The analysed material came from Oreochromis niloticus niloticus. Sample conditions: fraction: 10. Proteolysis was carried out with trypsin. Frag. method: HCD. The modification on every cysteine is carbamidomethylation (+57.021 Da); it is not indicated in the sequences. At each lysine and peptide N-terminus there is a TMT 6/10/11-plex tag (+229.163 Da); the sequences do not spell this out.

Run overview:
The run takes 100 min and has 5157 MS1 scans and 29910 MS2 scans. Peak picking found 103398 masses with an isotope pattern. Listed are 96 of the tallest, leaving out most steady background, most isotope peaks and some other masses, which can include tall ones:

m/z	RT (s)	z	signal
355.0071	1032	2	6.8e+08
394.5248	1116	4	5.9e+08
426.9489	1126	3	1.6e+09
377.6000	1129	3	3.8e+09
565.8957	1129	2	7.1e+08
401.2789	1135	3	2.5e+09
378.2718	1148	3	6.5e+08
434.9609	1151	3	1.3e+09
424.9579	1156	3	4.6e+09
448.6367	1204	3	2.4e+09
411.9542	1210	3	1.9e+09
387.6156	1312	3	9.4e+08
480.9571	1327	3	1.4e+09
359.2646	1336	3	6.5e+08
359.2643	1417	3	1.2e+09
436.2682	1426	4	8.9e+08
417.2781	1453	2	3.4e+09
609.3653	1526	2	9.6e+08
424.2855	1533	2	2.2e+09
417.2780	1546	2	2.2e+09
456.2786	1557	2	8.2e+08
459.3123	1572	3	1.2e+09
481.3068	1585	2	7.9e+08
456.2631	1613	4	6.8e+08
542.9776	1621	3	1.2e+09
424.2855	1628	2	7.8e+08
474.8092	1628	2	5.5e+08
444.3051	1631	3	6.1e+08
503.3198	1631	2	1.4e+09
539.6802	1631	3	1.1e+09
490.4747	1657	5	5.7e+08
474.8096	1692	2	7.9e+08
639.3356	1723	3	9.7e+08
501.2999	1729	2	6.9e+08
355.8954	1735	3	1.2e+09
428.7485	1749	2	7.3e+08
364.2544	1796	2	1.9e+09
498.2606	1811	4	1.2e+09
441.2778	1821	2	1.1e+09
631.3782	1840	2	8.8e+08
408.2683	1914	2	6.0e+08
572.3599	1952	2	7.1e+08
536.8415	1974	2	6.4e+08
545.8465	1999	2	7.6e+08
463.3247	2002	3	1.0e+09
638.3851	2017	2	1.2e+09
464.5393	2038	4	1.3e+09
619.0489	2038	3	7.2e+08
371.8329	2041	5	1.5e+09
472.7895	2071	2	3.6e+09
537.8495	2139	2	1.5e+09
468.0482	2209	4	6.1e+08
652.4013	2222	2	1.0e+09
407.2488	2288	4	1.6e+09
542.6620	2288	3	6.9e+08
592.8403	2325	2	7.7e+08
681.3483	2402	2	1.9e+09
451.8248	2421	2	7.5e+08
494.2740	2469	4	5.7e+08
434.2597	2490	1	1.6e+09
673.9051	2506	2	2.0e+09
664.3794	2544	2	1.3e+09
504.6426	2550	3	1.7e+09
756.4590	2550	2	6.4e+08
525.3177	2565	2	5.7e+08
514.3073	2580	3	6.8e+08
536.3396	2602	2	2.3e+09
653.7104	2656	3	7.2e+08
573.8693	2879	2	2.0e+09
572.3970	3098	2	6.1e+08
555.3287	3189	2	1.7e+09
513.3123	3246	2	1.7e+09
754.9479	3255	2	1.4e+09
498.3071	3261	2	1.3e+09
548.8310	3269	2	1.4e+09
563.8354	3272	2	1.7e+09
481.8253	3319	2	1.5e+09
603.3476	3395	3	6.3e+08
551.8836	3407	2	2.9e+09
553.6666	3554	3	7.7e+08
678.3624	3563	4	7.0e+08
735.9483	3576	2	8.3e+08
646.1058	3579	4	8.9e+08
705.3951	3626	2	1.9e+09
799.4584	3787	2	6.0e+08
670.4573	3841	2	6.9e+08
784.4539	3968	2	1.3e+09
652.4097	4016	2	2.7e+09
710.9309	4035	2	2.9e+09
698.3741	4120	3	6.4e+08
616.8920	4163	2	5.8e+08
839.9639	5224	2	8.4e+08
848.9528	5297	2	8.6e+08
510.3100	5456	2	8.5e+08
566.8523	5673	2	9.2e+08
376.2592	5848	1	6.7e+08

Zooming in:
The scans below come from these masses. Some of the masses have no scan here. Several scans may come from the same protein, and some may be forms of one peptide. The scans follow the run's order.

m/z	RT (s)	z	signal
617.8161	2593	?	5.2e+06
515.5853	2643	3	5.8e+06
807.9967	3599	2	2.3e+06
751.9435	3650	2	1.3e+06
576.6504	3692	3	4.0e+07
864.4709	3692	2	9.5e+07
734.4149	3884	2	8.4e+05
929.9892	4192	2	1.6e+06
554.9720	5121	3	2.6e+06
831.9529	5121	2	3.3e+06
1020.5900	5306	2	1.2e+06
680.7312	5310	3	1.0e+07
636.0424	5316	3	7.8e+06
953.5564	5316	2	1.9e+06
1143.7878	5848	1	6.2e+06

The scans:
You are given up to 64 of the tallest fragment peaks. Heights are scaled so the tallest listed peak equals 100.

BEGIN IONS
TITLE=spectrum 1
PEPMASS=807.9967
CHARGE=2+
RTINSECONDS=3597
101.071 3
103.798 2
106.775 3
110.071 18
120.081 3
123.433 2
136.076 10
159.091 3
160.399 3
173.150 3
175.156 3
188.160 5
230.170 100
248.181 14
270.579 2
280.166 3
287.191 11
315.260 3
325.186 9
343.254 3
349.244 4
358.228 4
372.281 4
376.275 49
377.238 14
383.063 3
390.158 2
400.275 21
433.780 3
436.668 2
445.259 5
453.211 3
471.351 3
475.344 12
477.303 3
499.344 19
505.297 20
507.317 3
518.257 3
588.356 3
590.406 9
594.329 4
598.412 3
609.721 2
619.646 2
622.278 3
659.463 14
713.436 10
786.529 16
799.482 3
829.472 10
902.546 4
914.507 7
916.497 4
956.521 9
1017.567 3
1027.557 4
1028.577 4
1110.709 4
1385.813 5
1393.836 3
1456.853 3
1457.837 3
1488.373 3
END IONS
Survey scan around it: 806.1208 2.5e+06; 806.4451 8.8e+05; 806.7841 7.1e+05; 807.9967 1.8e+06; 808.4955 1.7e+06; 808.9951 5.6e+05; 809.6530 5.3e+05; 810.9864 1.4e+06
Fragment assignments: immonium Q 101.071, tag ion 230.170, b1 287.191, a2 372.281, y1 376.275, b2 400.275, a3 471.351, y2 475.344, b3 499.344, b4 598.412, y4 659.463, b5 713.436, parent-NH3(2+) 799.482, y6 902.546, b7 956.521, y7 1017.567, b8 1027.557
Best hit: GLVVDQDALVK - 0.99
From: Glyoxylate reductase/hydroxypyruvate reductase (zgc:136493, I3J3E9)

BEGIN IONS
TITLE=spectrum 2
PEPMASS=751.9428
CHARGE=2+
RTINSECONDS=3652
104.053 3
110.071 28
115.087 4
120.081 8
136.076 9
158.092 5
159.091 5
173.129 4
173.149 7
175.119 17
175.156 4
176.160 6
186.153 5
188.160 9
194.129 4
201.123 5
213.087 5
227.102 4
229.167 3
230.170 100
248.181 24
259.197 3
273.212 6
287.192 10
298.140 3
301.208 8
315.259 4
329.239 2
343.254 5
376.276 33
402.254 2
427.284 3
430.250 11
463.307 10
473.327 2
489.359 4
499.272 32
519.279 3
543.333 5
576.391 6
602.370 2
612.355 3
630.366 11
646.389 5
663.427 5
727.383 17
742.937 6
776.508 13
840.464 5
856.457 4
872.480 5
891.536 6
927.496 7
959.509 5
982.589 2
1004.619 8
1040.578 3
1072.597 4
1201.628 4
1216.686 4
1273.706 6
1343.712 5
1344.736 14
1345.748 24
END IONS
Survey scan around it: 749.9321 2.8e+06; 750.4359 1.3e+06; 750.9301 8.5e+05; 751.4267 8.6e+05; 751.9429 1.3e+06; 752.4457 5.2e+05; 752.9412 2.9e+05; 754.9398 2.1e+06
Fragment assignments: tag ion 230.170, a1 259.197, b1 287.192, y1 376.276, y2 463.307, b3 499.272, y3 576.391, b4 612.355, y4 663.427, b5 727.383, parent-H2O(2+) 742.937, y5 776.508, b6 840.464, y6 891.536, b7 927.496, y7 1004.619, b8 1040.578
Best hit: GPDIDLSLSK - 0.99
From: Protein AHNAK2 (LOC100691190, A0A669BWD2)

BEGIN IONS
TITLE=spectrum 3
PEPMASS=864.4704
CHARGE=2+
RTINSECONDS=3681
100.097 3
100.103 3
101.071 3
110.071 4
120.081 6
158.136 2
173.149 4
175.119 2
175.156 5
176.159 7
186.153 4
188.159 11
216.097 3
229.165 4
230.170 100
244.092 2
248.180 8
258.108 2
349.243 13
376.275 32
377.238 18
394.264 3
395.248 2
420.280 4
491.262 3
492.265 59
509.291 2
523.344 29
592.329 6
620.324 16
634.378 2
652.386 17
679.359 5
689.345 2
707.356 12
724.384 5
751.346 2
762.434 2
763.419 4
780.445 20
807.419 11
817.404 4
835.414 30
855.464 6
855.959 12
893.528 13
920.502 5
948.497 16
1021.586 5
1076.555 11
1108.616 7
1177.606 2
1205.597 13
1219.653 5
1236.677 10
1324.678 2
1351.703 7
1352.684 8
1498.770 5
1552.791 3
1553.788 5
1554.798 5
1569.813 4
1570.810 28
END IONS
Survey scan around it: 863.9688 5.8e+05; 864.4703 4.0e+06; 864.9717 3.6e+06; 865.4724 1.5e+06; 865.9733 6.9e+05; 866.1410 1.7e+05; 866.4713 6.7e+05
Fragment assignments: immonium Q 101.071, immonium F 120.081, int QS 216.097, tag ion 230.170, int DQ 244.092, int QE 258.108, a1 349.243, y1 376.275, b1 377.238, b2 492.265, y2 523.344, a3 592.329, b3 620.324, y3-H2O 634.378, y3 652.386, a4 679.359, b4-H2O 689.345, b4 707.356, y4-H2O 762.434, y4-NH3 763.419, y4 780.445, a5 807.419, b5-H2O 817.404, b5 835.414, parent-H2O(2+) 855.464, parent-NH3(2+) 855.959, y5 893.528, a6 920.502, b6 948.497, y6 1021.586, b7 1076.555, y7 1108.616, a8 1177.606, b8 1205.597, y8-NH3 1219.653, y8 1236.677, y9 1351.703
Best hit: FDQSQIQEFK - 0.99
From: EF-hand domain-containing protein (LOC100710463, A0A669BK62)

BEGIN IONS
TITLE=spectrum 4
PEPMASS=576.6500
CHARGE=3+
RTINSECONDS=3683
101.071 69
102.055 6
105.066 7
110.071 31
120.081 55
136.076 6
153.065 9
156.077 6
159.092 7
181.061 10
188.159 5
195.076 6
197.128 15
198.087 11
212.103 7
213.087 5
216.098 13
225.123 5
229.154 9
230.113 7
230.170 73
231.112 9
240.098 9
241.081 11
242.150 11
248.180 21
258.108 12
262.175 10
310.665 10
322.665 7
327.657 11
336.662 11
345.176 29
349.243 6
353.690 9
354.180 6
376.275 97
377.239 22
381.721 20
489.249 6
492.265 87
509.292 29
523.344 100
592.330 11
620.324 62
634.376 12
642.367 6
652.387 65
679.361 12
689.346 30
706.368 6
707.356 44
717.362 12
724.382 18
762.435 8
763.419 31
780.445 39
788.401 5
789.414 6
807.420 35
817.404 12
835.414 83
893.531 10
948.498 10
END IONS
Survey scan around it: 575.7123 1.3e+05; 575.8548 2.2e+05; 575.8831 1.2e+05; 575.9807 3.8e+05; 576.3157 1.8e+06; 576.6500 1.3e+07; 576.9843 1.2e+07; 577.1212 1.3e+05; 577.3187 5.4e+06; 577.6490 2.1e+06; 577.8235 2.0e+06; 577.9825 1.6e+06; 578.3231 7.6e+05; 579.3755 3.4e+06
Same neutral mass as scan 3, in a different charge state and at about the same time. Recurring here: that scan's b4, b5, b6, y1, y2, y3, y4 and y5.
Fragment assignments: immonium Q 101.071, immonium E 102.055, immonium F 120.081, int QS-H2O 198.087, int QS 216.098, int QE-CO 230.113, tag ion 230.170, int QE-H2O 240.098, int QI 242.150, int QE 258.108, y2(2+) 262.175, a1 349.243, y1 376.275, b1 377.239, y4-H2O(2+) 381.721, b2 492.265, y2 523.344, a3 592.330, b3 620.324, y3-H2O 634.376, y3 652.387, a4 679.361, b4-H2O 689.346, b4 707.356, y4-H2O 762.435, y4-NH3 763.419, y4 780.445, a5 807.420, b5-H2O 817.404, b5 835.414, y5 893.531, b6 948.498
Best hit: FDQSQIQEFK - 0.99
From: EF-hand domain-containing protein (LOC100710463, A0A669BK62)

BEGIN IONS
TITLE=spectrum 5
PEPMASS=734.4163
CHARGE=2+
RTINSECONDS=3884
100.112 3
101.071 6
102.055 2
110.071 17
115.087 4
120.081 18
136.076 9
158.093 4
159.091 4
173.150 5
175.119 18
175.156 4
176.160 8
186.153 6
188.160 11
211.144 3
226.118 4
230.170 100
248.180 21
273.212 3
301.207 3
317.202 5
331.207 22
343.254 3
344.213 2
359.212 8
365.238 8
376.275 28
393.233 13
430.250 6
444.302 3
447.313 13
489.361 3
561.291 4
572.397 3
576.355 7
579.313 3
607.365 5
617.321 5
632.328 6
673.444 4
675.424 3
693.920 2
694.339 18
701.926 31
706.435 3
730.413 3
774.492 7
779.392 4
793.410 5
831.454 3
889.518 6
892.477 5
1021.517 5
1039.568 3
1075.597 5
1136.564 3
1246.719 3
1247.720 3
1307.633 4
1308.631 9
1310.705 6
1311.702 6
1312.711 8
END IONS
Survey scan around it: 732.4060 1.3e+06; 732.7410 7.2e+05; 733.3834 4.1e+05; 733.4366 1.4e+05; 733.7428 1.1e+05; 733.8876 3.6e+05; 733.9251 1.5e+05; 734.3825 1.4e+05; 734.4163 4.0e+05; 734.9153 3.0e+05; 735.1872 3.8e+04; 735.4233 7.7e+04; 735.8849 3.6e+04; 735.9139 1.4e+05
Fragment assignments: immonium E 102.055, immonium Y 136.076, immonium W 159.091, tag ion 230.170, a1 365.238, y1 376.275, b1 393.233, y2 447.313, y3 576.355, b2 579.313, y4 675.424, b3 694.339, y5 774.492, b4 793.410, y6 889.518, b5 892.477, b6 1021.517, y7 1075.597
Best hit: YWDVVEAK - 0.99
From: Zgc:112496 (zgc:112496, I3KVM3)

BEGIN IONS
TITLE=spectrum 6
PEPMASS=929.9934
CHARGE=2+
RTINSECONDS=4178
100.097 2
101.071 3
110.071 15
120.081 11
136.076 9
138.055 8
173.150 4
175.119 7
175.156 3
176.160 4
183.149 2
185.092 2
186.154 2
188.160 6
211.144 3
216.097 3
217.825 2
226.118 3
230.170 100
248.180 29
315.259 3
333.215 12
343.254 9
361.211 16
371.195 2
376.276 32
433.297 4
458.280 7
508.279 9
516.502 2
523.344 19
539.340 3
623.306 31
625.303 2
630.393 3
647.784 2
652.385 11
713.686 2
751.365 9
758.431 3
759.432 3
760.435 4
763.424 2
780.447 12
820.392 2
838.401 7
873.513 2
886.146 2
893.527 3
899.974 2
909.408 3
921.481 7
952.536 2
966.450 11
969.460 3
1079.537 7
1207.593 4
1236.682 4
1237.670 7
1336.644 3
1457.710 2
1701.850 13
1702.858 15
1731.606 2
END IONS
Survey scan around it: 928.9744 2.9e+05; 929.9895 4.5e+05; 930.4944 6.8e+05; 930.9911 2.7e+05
Relative to scan 4, this peptide measures about 131.04 Da heavier. The peaks in common include scan 4's y1, y2, y3, y4 and y5. Moved by the same mass: that scan's b1 to 508.279 (b2 here), b2 to 623.306 (b3 here), b3 to 751.365 (b4 here), b4 to 838.401 (b5 here), b5 to 966.450 (b6 here).
Fragment assignments: immonium Q 101.071, immonium F 120.081, int QS 216.097, tag ion 230.170, a1 333.215, b1 361.211, int IQE 371.195, y1 376.276, b2 508.279, y2 523.344, b3 623.306, y3 652.385, b4 751.365, y4-NH3 763.424, y4 780.447, b5-H2O 820.392, b5 838.401, y5 893.527, parent-NH3(2+) 921.481, b6 966.450, b7 1079.537, b8 1207.593, y8 1236.682, b9 1336.644
Best hit: MFDQSQIQEFK - 0.99
From: EF-hand domain-containing protein (LOC100710463, A0A669BK62)

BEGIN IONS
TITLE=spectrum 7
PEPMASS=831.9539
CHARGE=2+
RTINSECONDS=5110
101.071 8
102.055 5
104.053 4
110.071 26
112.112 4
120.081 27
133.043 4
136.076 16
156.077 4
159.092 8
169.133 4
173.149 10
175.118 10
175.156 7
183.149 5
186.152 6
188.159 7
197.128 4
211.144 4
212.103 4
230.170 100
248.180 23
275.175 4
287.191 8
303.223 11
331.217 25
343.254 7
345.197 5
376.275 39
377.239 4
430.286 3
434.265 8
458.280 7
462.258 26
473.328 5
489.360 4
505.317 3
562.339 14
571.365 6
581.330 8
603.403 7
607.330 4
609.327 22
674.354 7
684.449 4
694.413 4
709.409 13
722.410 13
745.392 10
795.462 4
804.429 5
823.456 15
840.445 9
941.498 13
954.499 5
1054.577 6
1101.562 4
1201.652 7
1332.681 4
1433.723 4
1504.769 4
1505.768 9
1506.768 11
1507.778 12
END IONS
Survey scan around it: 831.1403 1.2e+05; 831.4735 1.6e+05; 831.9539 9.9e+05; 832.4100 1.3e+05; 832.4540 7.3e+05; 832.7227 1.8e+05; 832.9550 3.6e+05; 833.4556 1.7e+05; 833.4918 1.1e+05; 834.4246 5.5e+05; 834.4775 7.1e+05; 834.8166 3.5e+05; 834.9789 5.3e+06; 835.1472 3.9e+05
Fragment assignments: immonium E 102.055, immonium M 104.053, immonium F 120.081, tag ion 230.170, a1 303.223, b1 331.217, y1 376.275, a2 434.265, b2 462.258, y2 505.317, y3 562.339, a3 581.330, b3 609.327, a4 694.413, y4 709.409, b4 722.410, a5 795.462, b5 823.456, y5 840.445, y6 941.498, b6 954.499, y7 1054.577, b7 1101.562, y8 1201.652, y9 1332.681
Best hit: TMFLTMFGEK - 0.99
From: EF-hand domain-containing protein (LOC100710463, A0A669BK62)

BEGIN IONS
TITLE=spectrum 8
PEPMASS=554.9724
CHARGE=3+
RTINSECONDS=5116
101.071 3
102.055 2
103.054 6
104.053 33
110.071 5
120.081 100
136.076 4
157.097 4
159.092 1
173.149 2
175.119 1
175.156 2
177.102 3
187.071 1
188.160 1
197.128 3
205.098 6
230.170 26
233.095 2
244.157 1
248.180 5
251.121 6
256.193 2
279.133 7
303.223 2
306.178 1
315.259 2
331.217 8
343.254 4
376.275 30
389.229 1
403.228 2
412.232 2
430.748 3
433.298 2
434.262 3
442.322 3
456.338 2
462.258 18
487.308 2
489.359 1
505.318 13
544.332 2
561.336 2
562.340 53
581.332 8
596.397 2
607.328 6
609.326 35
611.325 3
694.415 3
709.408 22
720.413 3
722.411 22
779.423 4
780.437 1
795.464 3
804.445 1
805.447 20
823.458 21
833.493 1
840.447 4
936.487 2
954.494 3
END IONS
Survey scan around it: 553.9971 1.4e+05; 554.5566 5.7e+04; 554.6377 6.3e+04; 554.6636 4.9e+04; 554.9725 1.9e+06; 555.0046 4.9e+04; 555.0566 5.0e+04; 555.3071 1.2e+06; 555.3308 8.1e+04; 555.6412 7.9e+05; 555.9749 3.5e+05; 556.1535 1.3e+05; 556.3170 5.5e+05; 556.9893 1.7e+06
Same neutral mass as scan 7, in a different charge state and at about the same time. Recurring here: scan 7's b4, b5, b6, y1, y2, y3, y4 and y5.
Fragment assignments: immonium E 102.055, immonium M 104.053, immonium F 120.081, int FG-CO 177.102, int GE 187.071, int FG 205.098, tag ion 230.170, int TM 233.095, y2-H2O(2+) 244.157, a1 303.223, b1 331.217, y1 376.275, a2 434.262, b2 462.258, y2-H2O 487.308, y2 505.318, y3-H2O 544.332, y3 562.340, a3 581.332, b3 609.326, a4 694.415, y4 709.408, b4 722.411, a5 795.464, b5-H2O 805.447, b5 823.458, y5 840.447, b6-H2O 936.487, b6 954.494
Best hit: TMFLTMFGEK - 0.99
From: EF-hand domain-containing protein (LOC100710463, A0A669BK62)

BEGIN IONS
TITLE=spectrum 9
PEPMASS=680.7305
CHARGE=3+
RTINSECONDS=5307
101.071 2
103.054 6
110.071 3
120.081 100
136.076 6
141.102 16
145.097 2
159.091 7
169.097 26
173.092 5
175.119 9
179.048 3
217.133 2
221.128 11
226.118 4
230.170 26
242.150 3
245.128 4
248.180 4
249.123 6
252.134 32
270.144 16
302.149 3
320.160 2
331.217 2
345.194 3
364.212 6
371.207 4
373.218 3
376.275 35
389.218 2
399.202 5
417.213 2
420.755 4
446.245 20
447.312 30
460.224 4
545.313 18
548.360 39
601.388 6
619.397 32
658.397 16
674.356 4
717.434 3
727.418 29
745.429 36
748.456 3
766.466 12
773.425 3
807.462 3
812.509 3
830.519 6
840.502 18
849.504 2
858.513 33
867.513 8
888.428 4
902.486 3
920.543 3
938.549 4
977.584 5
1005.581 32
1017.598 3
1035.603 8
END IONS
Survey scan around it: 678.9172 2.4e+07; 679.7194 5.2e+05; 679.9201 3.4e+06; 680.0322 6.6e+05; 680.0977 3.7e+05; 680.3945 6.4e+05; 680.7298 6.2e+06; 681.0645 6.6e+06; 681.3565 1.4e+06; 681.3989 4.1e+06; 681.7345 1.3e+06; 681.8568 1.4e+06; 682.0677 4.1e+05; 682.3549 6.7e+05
Fragment assignments: immonium F 120.081, int PA-CO 141.102, int AT-CO 145.097, int PA 169.097, int AT 173.092, int FP-CO 217.133, int TF-CO 221.128, tag ion 230.170, int FP 245.128, int TF 249.123, int PAT-H2O 252.134, int PAT 270.144, int ATF-H2O 302.149, int ATF 320.160, b1 331.217, y1 376.275, int FPAT 417.213, b2 446.245, y2 447.312, b3 545.313, y3 548.360, y4-H2O 601.388, y4 619.397, b4 658.397, a5 717.434, b5-H2O 727.418, b5 745.429, y5-H2O 748.456, y5 766.466, a6 830.519, b6-H2O 840.502, y6-H2O 849.504, b6 858.513, y6 867.513, y7-H2O 920.543, y7 938.549, a7 977.584, b7 1005.581, y8-H2O 1017.598, y8 1035.603
Best hit: TDVLSLFPATFATAK - 0.99
From: ferroxidase (HEPH, A0A669DZG7)

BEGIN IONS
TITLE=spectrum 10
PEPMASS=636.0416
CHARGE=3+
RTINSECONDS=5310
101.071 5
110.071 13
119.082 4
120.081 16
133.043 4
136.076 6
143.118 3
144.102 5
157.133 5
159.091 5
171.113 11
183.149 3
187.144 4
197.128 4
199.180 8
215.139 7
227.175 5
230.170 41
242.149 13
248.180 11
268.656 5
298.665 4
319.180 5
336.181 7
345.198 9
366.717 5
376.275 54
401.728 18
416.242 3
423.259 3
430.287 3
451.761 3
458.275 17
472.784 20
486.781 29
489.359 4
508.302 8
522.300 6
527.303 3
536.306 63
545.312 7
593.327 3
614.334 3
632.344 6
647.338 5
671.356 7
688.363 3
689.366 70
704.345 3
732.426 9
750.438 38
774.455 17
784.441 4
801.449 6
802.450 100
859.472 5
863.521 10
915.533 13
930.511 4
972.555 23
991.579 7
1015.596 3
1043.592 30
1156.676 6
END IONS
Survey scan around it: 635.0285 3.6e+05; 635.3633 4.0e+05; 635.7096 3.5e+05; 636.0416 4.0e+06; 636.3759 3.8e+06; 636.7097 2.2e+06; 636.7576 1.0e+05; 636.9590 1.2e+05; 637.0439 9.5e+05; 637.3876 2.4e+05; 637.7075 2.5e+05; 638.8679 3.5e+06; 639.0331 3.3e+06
Fragment assignments: immonium C(cam) 133.043, int GL-CO 143.118, int GL 171.113, int LT-CO 187.144, int LT-H2O 197.128, int LI-CO 199.180, int LT 215.139, int LI 227.175, tag ion 230.170, int IGA 242.149, y2(2+) 268.656, y3(2+) 319.180, b1 345.198, y4-H2O(2+) 366.717, y1 376.275, y5-H2O(2+) 423.259, a2 430.287, b3-H2O 527.303, y2 536.306, b3 545.312, b4-H2O 614.334, b4 632.344, b5-H2O 671.356, b5 689.366, y4-H2O 732.426, y4 750.438, a6 774.455, b6-H2O 784.441, b6 802.450, y5 863.521, b7 915.533, b8 972.555, y7 991.579, a9 1015.596, b9 1043.592, b10 1156.676
Best hit: DISSGLIGALLTCK - 0.99
From: ferroxidase (HEPH, A0A669DZG7)

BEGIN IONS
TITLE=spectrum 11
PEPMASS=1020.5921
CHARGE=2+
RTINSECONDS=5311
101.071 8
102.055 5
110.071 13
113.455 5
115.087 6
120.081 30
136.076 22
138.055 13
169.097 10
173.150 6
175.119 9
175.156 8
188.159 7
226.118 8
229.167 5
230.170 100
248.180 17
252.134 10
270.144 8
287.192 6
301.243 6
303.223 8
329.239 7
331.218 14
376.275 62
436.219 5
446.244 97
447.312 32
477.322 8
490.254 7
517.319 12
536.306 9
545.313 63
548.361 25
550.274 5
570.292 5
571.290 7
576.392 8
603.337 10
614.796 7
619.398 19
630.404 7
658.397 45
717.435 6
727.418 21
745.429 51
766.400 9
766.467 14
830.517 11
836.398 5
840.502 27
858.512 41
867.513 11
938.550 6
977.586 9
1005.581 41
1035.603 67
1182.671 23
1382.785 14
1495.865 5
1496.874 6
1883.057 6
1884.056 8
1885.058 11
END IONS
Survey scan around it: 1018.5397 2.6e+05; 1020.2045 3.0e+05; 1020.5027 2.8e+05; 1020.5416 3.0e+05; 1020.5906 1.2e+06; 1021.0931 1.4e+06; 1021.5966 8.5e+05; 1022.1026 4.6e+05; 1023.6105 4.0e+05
The same neutral mass as scan 9, in a different charge state and at about the same time. Recurring here: that scan's y1, y2, y3, y4, y5, y6, y7 and y8.
Fragment assignments: immonium F 120.081, int PA 169.097, tag ion 230.170, int PAT-H2O 252.134, int PAT 270.144, a1 303.223, b1 331.218, y1 376.275, b2 446.244, y2 447.312, a3 517.319, b3 545.313, y3 548.361, y4 619.398, a4 630.404, b4 658.397, a5 717.435, b5-H2O 727.418, b5 745.429, y5 766.467, a6 830.517, b6-H2O 840.502, b6 858.512, y6 867.513, y7 938.550, a7 977.586, b7 1005.581, y8 1035.603, y9 1182.671, y11 1382.785, y12 1495.865, y12+i 1496.874
Best hit: TDVLSLFPATFATAK - 0.99
From: ferroxidase (HEPH, A0A669DZG7)

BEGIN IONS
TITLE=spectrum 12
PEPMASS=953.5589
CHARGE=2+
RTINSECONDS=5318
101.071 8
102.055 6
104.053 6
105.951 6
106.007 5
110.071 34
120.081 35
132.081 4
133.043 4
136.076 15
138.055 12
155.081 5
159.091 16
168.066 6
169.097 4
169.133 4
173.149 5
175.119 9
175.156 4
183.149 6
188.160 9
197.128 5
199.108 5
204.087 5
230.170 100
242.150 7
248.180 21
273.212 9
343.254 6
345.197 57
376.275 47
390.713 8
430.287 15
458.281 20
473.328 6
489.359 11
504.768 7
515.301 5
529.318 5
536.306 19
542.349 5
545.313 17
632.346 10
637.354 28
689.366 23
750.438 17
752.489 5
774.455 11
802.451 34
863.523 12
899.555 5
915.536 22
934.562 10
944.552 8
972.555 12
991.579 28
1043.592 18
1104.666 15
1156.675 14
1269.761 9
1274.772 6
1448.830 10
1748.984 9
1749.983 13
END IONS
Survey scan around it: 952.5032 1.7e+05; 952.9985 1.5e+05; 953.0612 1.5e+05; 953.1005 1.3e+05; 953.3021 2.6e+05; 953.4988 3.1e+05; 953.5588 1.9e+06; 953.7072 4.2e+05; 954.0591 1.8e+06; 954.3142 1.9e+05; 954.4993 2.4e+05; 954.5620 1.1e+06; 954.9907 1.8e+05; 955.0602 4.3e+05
The same neutral mass as scan 10, in a different charge state and at about the same time. The peaks in common include that scan's b8, b9, b10, y1, y2, y4, y5 and y7.
Fragment assignments: immonium C(cam) 133.043, tag ion 230.170, int IGA 242.150, b1 345.197, y1 376.275, a2 430.287, b2 458.281, y2 536.306, b3 545.313, b4 632.346, y3 637.354, b5 689.366, y4 750.438, a6 774.455, b6 802.451, y5 863.523, b7 915.536, y6 934.562, parent-H2O(2+) 944.552, b8 972.555, y7 991.579, b9 1043.592, y8 1104.666, b10 1156.675, b11 1269.761, y10 1274.772, y12 1448.830
Best hit: DISSGLIGALLTCK - 0.99
From: ferroxidase (HEPH, A0A669DZG7)

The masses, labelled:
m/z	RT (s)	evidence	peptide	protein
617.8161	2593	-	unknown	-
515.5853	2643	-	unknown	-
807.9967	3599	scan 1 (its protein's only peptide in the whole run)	GLVVDQDALVK	Glyoxylate reductase/hydroxypyruvate reductase (I3J3E9) (rests on one peptide)
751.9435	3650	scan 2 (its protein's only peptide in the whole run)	GPDIDLSLSK	Protein AHNAK2 (A0A669BWD2) (rests on one peptide)
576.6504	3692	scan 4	FDQSQIQEFK	EF-hand domain-containing protein (A0A669BK62)
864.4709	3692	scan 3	FDQSQIQEFK	EF-hand domain-containing protein (A0A669BK62)
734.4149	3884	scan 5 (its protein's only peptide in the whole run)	YWDVVEAK	Zgc:112496 (I3KVM3) (rests on one peptide)
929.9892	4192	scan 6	MFDQSQIQEFK	EF-hand domain-containing protein (A0A669BK62)
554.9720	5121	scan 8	TMFLTMFGEK	EF-hand domain-containing protein (A0A669BK62)
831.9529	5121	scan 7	TMFLTMFGEK	EF-hand domain-containing protein (A0A669BK62)
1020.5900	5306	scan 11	TDVLSLFPATFATAK	HEPH
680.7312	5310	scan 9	TDVLSLFPATFATAK	HEPH
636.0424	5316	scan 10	DISSGLIGALLTCK	HEPH
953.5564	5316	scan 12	DISSGLIGALLTCK	HEPH
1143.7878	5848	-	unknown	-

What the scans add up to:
- Scans 3, 4, 6, 7 and 8: 3 peptides of EF-hand domain-containing protein (LOC100710463, A0A669BK62). These scans cover residues 41-51 and 100-109 of its 188 residues.
- Scans 9, 10, 11 and 12: 2 peptides of ferroxidase (HEPH, A0A669DZG7). These scans cover residues 163-176 and 286-300 of its 1118 residues.